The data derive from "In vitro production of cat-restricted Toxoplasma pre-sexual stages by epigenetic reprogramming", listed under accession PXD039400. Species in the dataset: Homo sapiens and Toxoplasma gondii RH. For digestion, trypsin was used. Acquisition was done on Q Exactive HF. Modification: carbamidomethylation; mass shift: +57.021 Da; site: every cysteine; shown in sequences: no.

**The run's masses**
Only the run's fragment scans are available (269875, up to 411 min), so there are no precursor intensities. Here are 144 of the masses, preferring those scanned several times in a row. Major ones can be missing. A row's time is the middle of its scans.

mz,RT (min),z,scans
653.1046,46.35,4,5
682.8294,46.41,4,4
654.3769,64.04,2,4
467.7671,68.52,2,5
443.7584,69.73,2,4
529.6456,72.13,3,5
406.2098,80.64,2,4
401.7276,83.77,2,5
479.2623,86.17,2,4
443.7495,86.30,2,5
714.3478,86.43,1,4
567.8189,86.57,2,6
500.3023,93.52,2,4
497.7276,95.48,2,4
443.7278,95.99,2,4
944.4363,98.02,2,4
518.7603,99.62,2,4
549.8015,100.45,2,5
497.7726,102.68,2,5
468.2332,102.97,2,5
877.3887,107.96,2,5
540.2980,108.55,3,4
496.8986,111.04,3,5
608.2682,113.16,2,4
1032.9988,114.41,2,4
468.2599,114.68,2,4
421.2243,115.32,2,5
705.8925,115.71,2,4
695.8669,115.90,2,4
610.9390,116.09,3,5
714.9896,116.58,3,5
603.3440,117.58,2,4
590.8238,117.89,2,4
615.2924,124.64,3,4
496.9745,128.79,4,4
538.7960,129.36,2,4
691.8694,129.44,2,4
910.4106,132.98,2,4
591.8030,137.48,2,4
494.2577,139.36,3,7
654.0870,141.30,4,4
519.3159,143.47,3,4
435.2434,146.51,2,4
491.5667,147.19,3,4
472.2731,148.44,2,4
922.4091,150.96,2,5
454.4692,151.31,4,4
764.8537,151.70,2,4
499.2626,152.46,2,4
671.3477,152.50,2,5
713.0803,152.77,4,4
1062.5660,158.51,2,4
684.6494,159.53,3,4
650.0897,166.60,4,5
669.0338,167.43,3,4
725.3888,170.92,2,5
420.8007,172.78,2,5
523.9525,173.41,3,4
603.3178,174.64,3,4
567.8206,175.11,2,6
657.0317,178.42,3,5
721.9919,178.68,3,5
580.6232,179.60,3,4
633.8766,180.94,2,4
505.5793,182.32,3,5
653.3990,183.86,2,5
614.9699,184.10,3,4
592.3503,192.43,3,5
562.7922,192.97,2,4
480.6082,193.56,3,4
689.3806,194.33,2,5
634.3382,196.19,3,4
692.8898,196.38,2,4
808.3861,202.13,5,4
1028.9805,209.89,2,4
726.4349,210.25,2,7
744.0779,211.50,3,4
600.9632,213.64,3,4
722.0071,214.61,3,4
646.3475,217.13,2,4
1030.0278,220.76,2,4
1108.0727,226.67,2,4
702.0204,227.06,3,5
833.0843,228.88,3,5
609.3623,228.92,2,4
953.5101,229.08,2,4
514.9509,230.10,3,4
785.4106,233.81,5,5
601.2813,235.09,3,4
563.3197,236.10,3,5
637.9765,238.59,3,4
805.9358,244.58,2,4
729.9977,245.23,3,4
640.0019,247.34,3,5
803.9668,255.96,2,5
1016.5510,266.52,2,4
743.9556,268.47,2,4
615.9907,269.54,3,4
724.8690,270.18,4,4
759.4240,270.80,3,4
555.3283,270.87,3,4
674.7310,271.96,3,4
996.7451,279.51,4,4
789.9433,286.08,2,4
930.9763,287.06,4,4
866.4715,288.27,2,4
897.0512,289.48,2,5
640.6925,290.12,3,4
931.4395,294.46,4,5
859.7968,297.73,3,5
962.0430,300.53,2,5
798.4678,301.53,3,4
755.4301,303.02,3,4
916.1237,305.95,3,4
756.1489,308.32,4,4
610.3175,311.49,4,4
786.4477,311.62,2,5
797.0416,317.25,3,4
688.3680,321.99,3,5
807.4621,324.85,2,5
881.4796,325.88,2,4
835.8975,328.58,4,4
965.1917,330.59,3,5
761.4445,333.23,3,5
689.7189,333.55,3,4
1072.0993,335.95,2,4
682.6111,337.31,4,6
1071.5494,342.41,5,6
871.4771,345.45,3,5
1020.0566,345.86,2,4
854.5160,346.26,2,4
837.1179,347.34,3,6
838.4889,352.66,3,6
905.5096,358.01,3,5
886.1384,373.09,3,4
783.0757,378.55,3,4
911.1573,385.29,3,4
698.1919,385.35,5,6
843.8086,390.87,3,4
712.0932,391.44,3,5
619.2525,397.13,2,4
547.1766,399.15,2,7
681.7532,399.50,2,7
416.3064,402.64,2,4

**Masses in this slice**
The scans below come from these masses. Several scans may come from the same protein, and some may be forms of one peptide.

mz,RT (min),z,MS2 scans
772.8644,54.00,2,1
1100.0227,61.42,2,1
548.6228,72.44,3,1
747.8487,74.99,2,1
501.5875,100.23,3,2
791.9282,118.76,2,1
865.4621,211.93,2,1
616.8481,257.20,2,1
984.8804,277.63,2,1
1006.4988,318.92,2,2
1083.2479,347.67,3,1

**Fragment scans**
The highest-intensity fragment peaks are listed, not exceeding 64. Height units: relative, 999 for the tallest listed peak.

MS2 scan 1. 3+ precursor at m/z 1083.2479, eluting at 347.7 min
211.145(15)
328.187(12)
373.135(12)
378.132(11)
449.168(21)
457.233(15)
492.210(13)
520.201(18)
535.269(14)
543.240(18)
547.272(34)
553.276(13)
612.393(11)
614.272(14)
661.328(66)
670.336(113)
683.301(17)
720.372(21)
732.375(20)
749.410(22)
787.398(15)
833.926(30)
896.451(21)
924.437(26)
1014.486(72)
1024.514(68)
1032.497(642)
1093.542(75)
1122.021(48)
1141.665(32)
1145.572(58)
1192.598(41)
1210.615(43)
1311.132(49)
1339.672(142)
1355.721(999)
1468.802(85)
Top hit: QSSLHPVFQSVEVLDLLPLLPSTQEASANK
Estimated confidence: 90%
Other possibilities: none found
Fragment matches:
211.145(15) LP internal
328.187(12) VEV internal
373.135(12) ?
378.132(11) ?
449.168(21) ?
457.233(15) EVLD internal
492.210(13) ?
520.201(18) ?
535.269(14) b5-H2O
543.240(18) PSTQE internal
547.272(34) b10-H2O^2+
553.276(13) b5
612.393(11) ?
614.272(14) ?
661.328(66) b12-H2O^2+
670.336(113) b12^2+
683.301(17) ?
720.372(21) ?
732.375(20) b7-NH3
749.410(22) ?
787.398(15) ?
833.926(30) b15^2+
896.451(21) b8
924.437(26) ?
1014.486(72) y10-H2O
1024.514(68) b9
1032.497(642) y10
1093.542(75) b10-H2O
1122.021(48) ?
1141.665(32) ?
1145.572(58) y11
1192.598(41) b11-H2O
1210.615(43) b11
1311.132(49) ?
1339.672(142) b12
1355.721(999) y13
1468.802(85) y14

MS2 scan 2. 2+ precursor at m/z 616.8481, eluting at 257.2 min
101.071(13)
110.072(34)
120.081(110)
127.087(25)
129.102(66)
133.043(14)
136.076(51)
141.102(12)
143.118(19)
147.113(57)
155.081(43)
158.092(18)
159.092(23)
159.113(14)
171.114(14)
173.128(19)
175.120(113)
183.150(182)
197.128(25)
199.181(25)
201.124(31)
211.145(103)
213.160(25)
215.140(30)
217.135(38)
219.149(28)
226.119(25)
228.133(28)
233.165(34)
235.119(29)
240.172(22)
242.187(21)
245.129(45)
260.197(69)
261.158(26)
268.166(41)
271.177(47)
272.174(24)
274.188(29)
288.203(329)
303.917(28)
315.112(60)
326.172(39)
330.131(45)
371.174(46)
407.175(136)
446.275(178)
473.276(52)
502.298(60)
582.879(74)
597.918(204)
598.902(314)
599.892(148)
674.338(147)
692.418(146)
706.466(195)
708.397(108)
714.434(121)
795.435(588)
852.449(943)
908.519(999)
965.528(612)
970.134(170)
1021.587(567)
Top hit: IGPICFVWLK
Estimated confidence: 99%
Other possibilities: none found
Fragment matches:
101.071(13) ?
110.072(34) ?
120.081(110) imm F
127.087(25) ?
129.102(66) y1-H2O
133.043(14) imm C(cam)
136.076(51) ?
141.102(12) ?
143.118(19) a2
147.113(57) y1
155.081(43) ?
158.092(18) ?
159.092(23) imm W
159.113(14) ?
171.114(14) b2
173.128(19) ?
175.120(113) ?
183.150(182) ?
197.128(25) ?
199.181(25) ?
201.124(31) ?
211.145(103) ?
213.160(25) ?
215.140(30) ?
217.135(38) ?
219.149(28) ?
226.119(25) ?
228.133(28) ?
233.165(34) ?
235.119(29) ?
240.172(22) a3
242.187(21) y2-H2O
245.129(45) ?
260.197(69) y2
261.158(26) ?
268.166(41) b3
271.177(47) ?
272.174(24) ?
274.188(29) ?
288.203(329) ?
303.917(28) ?
315.112(60) ?
326.172(39) ?
330.131(45) ?
371.174(46) PIC internal
407.175(136) CFV internal
446.275(178) y3
473.276(52) ?
502.298(60) ?
582.879(74) ?
597.918(204) ?
598.902(314) ?
599.892(148) ?
674.338(147) ?
692.418(146) y5
706.466(195) ?
708.397(108) ?
714.434(121) ?
795.435(588) ?
852.449(943) y6
908.519(999) ?
965.528(612) y7
970.134(170) ?
1021.587(567) ?

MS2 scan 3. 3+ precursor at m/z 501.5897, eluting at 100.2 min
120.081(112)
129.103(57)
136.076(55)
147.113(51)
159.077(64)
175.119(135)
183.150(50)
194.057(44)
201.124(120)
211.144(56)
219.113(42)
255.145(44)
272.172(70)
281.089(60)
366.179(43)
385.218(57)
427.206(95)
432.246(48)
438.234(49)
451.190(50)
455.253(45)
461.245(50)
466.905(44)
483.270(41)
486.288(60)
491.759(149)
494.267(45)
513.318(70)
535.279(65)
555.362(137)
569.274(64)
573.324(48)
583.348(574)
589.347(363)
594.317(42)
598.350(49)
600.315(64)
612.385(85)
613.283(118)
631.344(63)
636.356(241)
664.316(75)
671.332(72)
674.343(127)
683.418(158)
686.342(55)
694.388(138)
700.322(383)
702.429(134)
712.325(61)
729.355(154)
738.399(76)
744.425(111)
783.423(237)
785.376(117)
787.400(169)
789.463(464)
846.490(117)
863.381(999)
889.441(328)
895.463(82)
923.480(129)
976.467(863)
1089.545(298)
Top hit: TGASPLLYSWHDR
Estimated confidence: 90%
Other possibilities: none found
Fragment matches:
120.081(112) ?
129.103(57) ?
136.076(55) imm Y
147.113(51) ?
159.077(64) b2
175.119(135) y1
183.150(50) ?
194.057(44) ?
201.124(120) ?
211.144(56) ?
219.113(42) ?
255.145(44) ?
272.172(70) ?
281.089(60) ?
366.179(43) ?
385.218(57) ?
427.206(95) y3
432.246(48) ?
438.234(49) ?
451.190(50) ?
455.253(45) ?
461.245(50) ?
466.905(44) ?
483.270(41) ?
486.288(60) ?
491.759(149) ?
494.267(45) ?
513.318(70) ?
535.279(65) ?
555.362(137) ?
569.274(64) ?
573.324(48) ?
583.348(574) ?
589.347(363) ?
594.317(42) ?
598.350(49) ?
600.315(64) ?
612.385(85) ?
613.283(118) y4
631.344(63) ?
636.356(241) ?
664.316(75) ?
671.332(72) ?
674.343(127) ?
683.418(158) ?
686.342(55) ?
694.388(138) ?
700.322(383) y5
702.429(134) ?
712.325(61) ?
729.355(154) ?
738.399(76) ?
744.425(111) ?
783.423(237) ?
785.376(117) ?
787.400(169) ?
789.463(464) ?
846.490(117) ?
863.381(999) y6
889.441(328) ?
895.463(82) ?
923.480(129) ?
976.467(863) y7
1089.545(298) y8

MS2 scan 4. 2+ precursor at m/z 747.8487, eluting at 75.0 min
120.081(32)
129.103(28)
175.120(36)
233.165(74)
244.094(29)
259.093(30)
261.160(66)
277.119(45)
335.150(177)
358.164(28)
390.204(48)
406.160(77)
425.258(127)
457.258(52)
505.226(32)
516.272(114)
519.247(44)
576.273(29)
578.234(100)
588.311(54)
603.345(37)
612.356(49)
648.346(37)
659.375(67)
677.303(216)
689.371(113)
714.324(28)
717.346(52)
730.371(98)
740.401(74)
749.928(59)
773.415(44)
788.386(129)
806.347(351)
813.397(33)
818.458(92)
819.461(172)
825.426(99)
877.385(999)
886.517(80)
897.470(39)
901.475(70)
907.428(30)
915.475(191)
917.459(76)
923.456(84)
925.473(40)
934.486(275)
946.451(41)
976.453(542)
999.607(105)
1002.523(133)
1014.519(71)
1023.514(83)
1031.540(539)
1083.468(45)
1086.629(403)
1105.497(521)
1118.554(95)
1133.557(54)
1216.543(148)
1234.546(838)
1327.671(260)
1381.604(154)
Top hit: IFEEVAEVQDCR
Estimated confidence: 99%
Other possibilities: none found
Fragment matches:
120.081(32) imm F
129.103(28) ?
175.120(36) y1
233.165(74) a2
244.094(29) QD internal
259.093(30) EE internal
261.160(66) b2
277.119(45) FE internal
335.150(177) y2
358.164(28) EEV internal
390.204(48) b3
406.160(77) FEE internal
425.258(127) ?
457.258(52) ?
505.226(32) ?
516.272(114) ?
519.247(44) b4
576.273(29) ?
578.234(100) y4
588.311(54) ?
603.345(37) ?
612.356(49) ?
648.346(37) ?
659.375(67) ?
677.303(216) y5
689.371(113) ?
714.324(28) ?
717.346(52) ?
730.371(98) ?
740.401(74) ?
749.928(59) ?
773.415(44) ?
788.386(129) ?
806.347(351) y6
813.397(33) ?
818.458(92) ?
819.461(172) ?
825.426(99) ?
877.385(999) y7
886.517(80) ?
897.470(39) ?
901.475(70) ?
907.428(30) ?
915.475(191) ?
917.459(76) b8
923.456(84) ?
925.473(40) ?
934.486(275) ?
946.451(41) ?
976.453(542) y8
999.607(105) ?
1002.523(133) ?
1014.519(71) ?
1023.514(83) ?
1031.540(539) ?
1083.468(45) ?
1086.629(403) ?
1105.497(521) y9
1118.554(95) ?
1133.557(54) ?
1216.543(148) y10-H2O
1234.546(838) y10
1327.671(260) ?
1381.604(154) y11

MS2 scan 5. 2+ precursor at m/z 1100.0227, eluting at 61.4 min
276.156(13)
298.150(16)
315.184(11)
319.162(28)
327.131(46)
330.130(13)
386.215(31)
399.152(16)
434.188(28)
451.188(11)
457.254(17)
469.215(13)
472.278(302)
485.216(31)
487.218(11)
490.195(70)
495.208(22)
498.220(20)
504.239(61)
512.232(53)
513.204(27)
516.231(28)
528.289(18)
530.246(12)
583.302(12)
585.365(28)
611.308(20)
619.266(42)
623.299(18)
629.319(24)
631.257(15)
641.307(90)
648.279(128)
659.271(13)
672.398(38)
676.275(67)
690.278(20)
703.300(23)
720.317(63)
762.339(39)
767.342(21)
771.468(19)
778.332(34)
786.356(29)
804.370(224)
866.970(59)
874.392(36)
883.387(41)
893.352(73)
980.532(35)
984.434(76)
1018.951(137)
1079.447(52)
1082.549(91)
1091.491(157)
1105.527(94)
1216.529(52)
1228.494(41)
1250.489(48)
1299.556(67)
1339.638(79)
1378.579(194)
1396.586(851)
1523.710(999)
Top hit: no reliable match

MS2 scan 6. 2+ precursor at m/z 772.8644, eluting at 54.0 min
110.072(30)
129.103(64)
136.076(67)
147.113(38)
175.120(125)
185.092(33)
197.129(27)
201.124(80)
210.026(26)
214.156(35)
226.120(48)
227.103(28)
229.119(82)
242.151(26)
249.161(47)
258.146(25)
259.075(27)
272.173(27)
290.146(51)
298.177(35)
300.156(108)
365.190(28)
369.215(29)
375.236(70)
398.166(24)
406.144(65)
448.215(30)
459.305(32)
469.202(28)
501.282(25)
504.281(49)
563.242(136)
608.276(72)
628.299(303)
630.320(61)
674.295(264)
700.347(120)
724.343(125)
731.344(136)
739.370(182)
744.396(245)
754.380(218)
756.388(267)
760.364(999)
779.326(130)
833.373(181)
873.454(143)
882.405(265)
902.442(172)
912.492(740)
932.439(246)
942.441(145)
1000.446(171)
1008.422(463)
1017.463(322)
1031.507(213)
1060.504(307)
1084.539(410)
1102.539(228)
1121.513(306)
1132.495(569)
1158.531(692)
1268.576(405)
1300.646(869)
Top hit: DLALDQEPSQGSER
Estimated confidence: 90%
Other possibilities: none found
Fragment matches:
110.072(30) ?
129.103(64) ?
136.076(67) ?
147.113(38) ?
175.120(125) y1
185.092(33) ?
197.129(27) ?
201.124(80) a2
210.026(26) ?
214.156(35) ?
226.120(48) ?
227.103(28) ?
229.119(82) b2
242.151(26) ?
249.161(47) ?
258.146(25) ?
259.075(27) ?
272.173(27) ?
290.146(51) ?
298.177(35) ?
300.156(108) b3
365.190(28) ?
369.215(29) ?
375.236(70) ?
398.166(24) ?
406.144(65) ?
448.215(30) y4
459.305(32) ?
469.202(28) ?
501.282(25) ?
504.281(49) ?
563.242(136) ?
608.276(72) ?
628.299(303) ?
630.320(61) ?
674.295(264) ?
700.347(120) ?
724.343(125) ?
731.344(136) ?
739.370(182) ?
744.396(245) ?
754.380(218) ?
756.388(267) ?
760.364(999) y7
779.326(130) ?
833.373(181) ?
873.454(143) ?
882.405(265) ?
902.442(172) ?
912.492(740) ?
932.439(246) ?
942.441(145) ?
1000.446(171) y9-NH3
1008.422(463) ?
1017.463(322) y9
1031.507(213) ?
1060.504(307) ?
1084.539(410) ?
1102.539(228) ?
1121.513(306) ?
1132.495(569) y10
1158.531(692) ?
1268.576(405) ?
1300.646(869) ?

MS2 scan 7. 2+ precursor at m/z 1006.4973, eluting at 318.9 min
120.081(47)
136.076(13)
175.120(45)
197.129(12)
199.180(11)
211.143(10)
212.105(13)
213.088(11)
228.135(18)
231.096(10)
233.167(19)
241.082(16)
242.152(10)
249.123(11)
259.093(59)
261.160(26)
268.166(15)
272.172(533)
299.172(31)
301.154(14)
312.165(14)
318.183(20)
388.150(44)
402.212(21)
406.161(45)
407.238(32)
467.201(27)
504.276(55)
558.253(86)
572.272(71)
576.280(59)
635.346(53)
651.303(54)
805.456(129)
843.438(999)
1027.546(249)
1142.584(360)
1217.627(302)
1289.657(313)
Top hit: EEFLGFFDALPPYVDPR
Estimated confidence: 99%
Other possibilities: none found
Fragment matches:
120.081(47) imm F
136.076(13) imm Y
175.120(45) y1
197.129(12) ?
199.180(11) ?
211.143(10) LP internal
212.105(13) ?
213.088(11) DP internal
228.135(18) ?
231.096(10) a2
233.167(19) FL-CO internal
241.082(16) b2-H2O
242.152(10) ?
249.123(11) ?
259.093(59) b2
261.160(26) FL internal
268.166(15) ?
272.172(533) y2
299.172(31) ?
301.154(14) ?
312.165(14) ?
318.183(20) FLG internal
388.150(44) b3-H2O
402.212(21) ?
406.161(45) b3
407.238(32) ?
467.201(27) ?
504.276(55) ?
558.253(86) b5-H2O
572.272(71) PPYVD internal
576.280(59) ?
635.346(53) ?
651.303(54) ?
805.456(129) ?
843.438(999) y7
1027.546(249) ?
1142.584(360) y10
1217.627(302) ?
1289.657(313) y11

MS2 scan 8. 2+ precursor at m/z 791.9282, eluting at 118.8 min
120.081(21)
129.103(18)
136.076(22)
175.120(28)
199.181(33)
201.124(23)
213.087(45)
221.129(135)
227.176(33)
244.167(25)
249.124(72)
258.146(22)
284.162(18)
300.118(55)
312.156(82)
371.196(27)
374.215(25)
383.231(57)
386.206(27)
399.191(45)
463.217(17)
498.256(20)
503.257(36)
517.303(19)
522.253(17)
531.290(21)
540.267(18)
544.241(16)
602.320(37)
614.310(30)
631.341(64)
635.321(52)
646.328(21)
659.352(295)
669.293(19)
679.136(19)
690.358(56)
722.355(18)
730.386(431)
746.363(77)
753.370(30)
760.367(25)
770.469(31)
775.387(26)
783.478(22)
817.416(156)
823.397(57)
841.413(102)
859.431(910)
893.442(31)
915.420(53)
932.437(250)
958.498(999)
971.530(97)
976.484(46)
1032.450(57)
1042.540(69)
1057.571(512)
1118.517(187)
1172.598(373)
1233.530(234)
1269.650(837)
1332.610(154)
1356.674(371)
Top hit: LLSPDVVEAGVEQAR
Estimated confidence: 99%
Other possibilities: none found
Fragment matches:
120.081(21) ?
129.103(18) ?
136.076(22) ?
175.120(28) y1
199.181(33) a2
201.124(23) LS internal
213.087(45) PD internal
221.129(135) ?
227.176(33) b2
244.167(25) ?
249.124(72) ?
258.146(22) ?
284.162(18) ?
300.118(55) SPD internal
312.156(82) PDV internal
371.196(27) ?
374.215(25) y3
383.231(57) ?
386.206(27) ?
399.191(45) SPDV internal
463.217(17) ?
498.256(20) ?
503.257(36) y4
517.303(19) ?
522.253(17) ?
531.290(21) ?
540.267(18) PDVVE internal
544.241(16) ?
602.320(37) y5
614.310(30) ?
631.341(64) ?
635.321(52) y12^2+
646.328(21) ?
659.352(295) y6
669.293(19) ?
679.136(19) ?
690.358(56) ?
722.355(18) ?
730.386(431) y7
746.363(77) ?
753.370(30) ?
760.367(25) ?
770.469(31) ?
775.387(26) ?
783.478(22) ?
817.416(156) ?
823.397(57) ?
841.413(102) y8-H2O
859.431(910) y8
893.442(31) ?
915.420(53) ?
932.437(250) ?
958.498(999) y9
971.530(97) ?
976.484(46) ?
1032.450(57) ?
1042.540(69) ?
1057.571(512) y10
1118.517(187) ?
1172.598(373) y11
1233.530(234) ?
1269.650(837) y12
1332.610(154) ?
1356.674(371) y13
Further peaks fit a co-eluting peptide: TFVDWDADNLEQK, 2+, precursor 790.87. Ions: 249.12 -> b2; 463.22 -> b4; 517.30 -> y4; 631.34 -> y5; 932.44 -> y8; 1118.52 -> y9; 1332.61 -> y11

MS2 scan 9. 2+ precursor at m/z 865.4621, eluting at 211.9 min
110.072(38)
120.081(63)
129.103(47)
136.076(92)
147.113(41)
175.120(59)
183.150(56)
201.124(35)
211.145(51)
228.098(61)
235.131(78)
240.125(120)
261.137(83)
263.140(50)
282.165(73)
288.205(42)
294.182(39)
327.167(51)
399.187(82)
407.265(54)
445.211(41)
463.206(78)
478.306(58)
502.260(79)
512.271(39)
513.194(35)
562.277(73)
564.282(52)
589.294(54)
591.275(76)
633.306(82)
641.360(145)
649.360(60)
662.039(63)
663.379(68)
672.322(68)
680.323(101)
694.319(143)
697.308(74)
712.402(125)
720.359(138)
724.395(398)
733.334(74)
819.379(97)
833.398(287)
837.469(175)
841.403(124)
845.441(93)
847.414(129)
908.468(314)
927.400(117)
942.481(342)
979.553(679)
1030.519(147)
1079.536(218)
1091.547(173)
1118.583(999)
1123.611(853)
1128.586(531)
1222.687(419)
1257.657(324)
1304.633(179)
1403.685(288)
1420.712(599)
Top hit: GSTVYVGSPGIAYAFLK
Estimated confidence: 99%
Other possibilities: none found
Fragment matches:
110.072(38) ?
120.081(63) imm F
129.103(47) y1-H2O
136.076(92) imm Y
147.113(41) y1
175.120(59) ?
183.150(56) ?
201.124(35) ?
211.145(51) ?
228.098(61) b3-H2O
235.131(78) ?
240.125(120) ?
261.137(83) ?
263.140(50) ?
282.165(73) ?
288.205(42) ?
294.182(39) ?
327.167(51) b4-H2O
399.187(82) ?
407.265(54) y3
445.211(41) ?
463.206(78) ?
478.306(58) y4
502.260(79) ?
512.271(39) ?
513.194(35) ?
562.277(73) ?
564.282(52) ?
589.294(54) b6-H2O
591.275(76) ?
633.306(82) ?
641.360(145) y5
649.360(60) ?
662.039(63) ?
663.379(68) ?
672.322(68) ?
680.323(101) ?
694.319(143) ?
697.308(74) ?
712.402(125) y6
720.359(138) ?
724.395(398) ?
733.334(74) ?
819.379(97) ?
833.398(287) ?
837.469(175) ?
841.403(124) ?
845.441(93) ?
847.414(129) ?
908.468(314) ?
927.400(117) ?
942.481(342) ?
979.553(679) y9
1030.519(147) ?
1079.536(218) ?
1091.547(173) ?
1118.583(999) ?
1123.611(853) y11
1128.586(531) ?
1222.687(419) y12
1257.657(324) ?
1304.633(179) ?
1403.685(288) ?
1420.712(599) ?

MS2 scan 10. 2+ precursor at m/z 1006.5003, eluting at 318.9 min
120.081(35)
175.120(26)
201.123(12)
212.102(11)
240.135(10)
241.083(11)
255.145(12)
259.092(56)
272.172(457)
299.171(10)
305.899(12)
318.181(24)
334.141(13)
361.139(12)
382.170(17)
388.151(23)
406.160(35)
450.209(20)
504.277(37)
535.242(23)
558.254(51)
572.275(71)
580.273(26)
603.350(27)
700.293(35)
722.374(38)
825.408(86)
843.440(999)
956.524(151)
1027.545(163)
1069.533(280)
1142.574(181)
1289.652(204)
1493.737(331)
The same precursor as scan 7 and at about the same time. Shared peaks include that scan's b2, b3, y1, y2, y7, y10 and y11.
Top hit: EEFLGFFDALPPYVDPR
Estimated confidence: 99%
Other possibilities: none found
Fragment matches:
120.081(35) imm F
175.120(26) y1
201.123(12) ?
212.102(11) ?
240.135(10) ?
241.083(11) b2-H2O
255.145(12) y2-NH3
259.092(56) b2
272.172(457) y2
299.171(10) ?
305.899(12) ?
318.181(24) FLG internal
334.141(13) FDA internal
361.139(12) ?
382.170(17) ?
388.151(23) b3-H2O
406.160(35) b3
450.209(20) ?
504.277(37) ?
535.242(23) ?
558.254(51) b5-H2O
572.275(71) PPYVD internal
580.273(26) ?
603.350(27) ?
700.293(35) ?
722.374(38) ?
825.408(86) ?
843.440(999) y7
956.524(151) y8
1027.545(163) y9
1069.533(280) ?
1142.574(181) y10
1289.652(204) y11
1493.737(331) y13

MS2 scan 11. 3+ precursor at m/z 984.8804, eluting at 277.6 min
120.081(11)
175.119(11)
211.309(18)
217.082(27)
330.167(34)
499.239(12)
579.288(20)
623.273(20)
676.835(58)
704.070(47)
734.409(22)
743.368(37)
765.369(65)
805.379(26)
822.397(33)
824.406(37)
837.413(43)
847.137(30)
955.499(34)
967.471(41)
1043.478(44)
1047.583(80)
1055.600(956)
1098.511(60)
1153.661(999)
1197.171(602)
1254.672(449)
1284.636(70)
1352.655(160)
Top hit: SELLDSPVPPLLASTPEVLPPCPLRPR selected as M+2
Estimated confidence: 90%
Other possibilities: none found
Fragment matches:
120.081(11) ?
175.119(11) y1
211.309(18) ?
217.082(27) b2
330.167(34) b3
499.239(12) ?
579.288(20) ?
623.273(20) ?
676.835(58) ?
704.070(47) ?
734.409(22) ?
743.368(37) ?
765.369(65) ?
805.379(26) ?
822.397(33) ?
824.406(37) ?
837.413(43) ?
847.137(30) ?
955.499(34) ?
967.471(41) ?
1043.478(44) ?
1047.583(80) ?
1055.600(956) y19^2+
1098.511(60) ?
1153.661(999) y21^2+
1197.171(602) y22^2+
1254.672(449) ?
1284.636(70) ?
1352.655(160) ?

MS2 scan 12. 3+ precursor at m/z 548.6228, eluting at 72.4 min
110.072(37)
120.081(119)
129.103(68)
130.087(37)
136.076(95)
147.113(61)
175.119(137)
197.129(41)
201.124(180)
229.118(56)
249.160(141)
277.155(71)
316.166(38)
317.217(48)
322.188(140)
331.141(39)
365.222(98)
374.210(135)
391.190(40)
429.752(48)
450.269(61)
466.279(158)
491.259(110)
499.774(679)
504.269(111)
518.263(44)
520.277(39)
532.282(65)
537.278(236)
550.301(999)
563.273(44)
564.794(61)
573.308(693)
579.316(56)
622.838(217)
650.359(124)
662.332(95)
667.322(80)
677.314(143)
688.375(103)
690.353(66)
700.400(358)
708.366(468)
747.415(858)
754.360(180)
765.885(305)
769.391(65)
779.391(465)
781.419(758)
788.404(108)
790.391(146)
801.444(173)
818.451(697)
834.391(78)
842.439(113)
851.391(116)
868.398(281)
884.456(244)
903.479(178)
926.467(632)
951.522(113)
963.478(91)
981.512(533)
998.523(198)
Top hit: LDGNVFPGDSTRPLR
Estimated confidence: 99%
Other possibilities: none found
Fragment matches:
110.072(37) ?
120.081(119) imm F
129.103(68) ?
130.087(37) ?
136.076(95) ?
147.113(61) ?
175.119(137) y1
197.129(41) ?
201.124(180) a2
229.118(56) b2
249.160(141) ?
277.155(71) ?
316.166(38) ?
317.217(48) ?
322.188(140) ?
331.141(39) ?
365.222(98) y6^2+
374.210(135) ?
391.190(40) ?
429.752(48) ?
450.269(61) ?
466.279(158) ?
491.259(110) y9-NH3^2+
499.774(679) y9^2+
504.269(111) ?
518.263(44) ?
520.277(39) ?
532.282(65) ?
537.278(236) ?
550.301(999) ?
563.273(44) ?
564.794(61) y10-NH3^2+
573.308(693) y10^2+
579.316(56) ?
622.838(217) y11^2+
650.359(124) ?
662.332(95) ?
667.322(80) ?
677.314(143) ?
688.375(103) ?
690.353(66) ?
700.400(358) ?
708.366(468) y13^2+
747.415(858) ?
754.360(180) ?
765.885(305) y14^2+
769.391(65) ?
779.391(465) ?
781.419(758) ?
788.404(108) ?
790.391(146) ?
801.444(173) ?
818.451(697) ?
834.391(78) ?
842.439(113) ?
851.391(116) ?
868.398(281) ?
884.456(244) y8-NH3
903.479(178) ?
926.467(632) ?
951.522(113) ?
963.478(91) ?
981.512(533) y9-NH3
998.523(198) y9
Further peaks fit a co-eluting peptide: LYAPLYAQR, 2+, precursor 547.81. Ions: 277.16 -> b2; 537.28 -> y4; 650.36 -> y5; 747.42 -> y6; 818.45 -> y7

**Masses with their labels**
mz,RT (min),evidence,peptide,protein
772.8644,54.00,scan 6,DLALDQEPSQGSER,DEAD/DEAH box helicase domain-containing protein (A0A7J6KAK0)
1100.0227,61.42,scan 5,not assigned,-
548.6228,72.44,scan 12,LDGNVFPGDSTRPLR,DEAD/DEAH box helicase domain-containing protein (A0A7J6KAK0)
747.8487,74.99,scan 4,IFEEVAEVQDCR,DEAD/DEAH box helicase domain-containing protein (A0A7J6KAK0)
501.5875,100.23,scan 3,TGASPLLYSWHDR,Lanthionine synthetase C family protein (V4YR89)
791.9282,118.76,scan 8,LLSPDVVEAGVEQAR,Lanthionine synthetase C family protein (V4YR89)
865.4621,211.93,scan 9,GSTVYVGSPGIAYAFLK,Lanthionine synthetase C family protein (V4YR89)
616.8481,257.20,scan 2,IGPICFVWLK,Kelch motif domain-containing protein (V4Z7K5)
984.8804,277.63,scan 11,SELLDSPVPPLLASTPEVLPPCPLRPR selected as M+2,Kelch motif domain-containing protein (V4Z7K5)
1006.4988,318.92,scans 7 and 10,EEFLGFFDALPPYVDPR,DEAD/DEAH box helicase domain-containing protein (A0A7J6KAK0)
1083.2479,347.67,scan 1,QSSLHPVFQSVEVLDLLPLLPSTQEASANK,Kelch motif domain-containing protein (V4Z7K5)

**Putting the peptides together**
- Scans 1, 2 and 11: 3 peptides of Kelch motif domain-containing protein (BN1205_019490, V4Z7K5, Toxoplasma gondii). These scans cover residues 374-383, 398-427 and 489-515 of its 870 residues.
- Scans 3, 8 and 9: 3 peptides of Lanthionine synthetase C family protein (BN1205_034575, V4YR89, Toxoplasma gondii). These scans cover residues 65-81, 101-115 and 221-233 of its 424 residues.
- Scans 4, 6, 7, 10 and 12: 4 peptides of DEAD/DEAH box helicase domain-containing protein (TGRH88_026960, A0A7J6KAK0, Toxoplasma gondii). These scans cover residues 1866-1879, 2227-2238, 2269-2283 and 2408-2424 of its 2545 residues.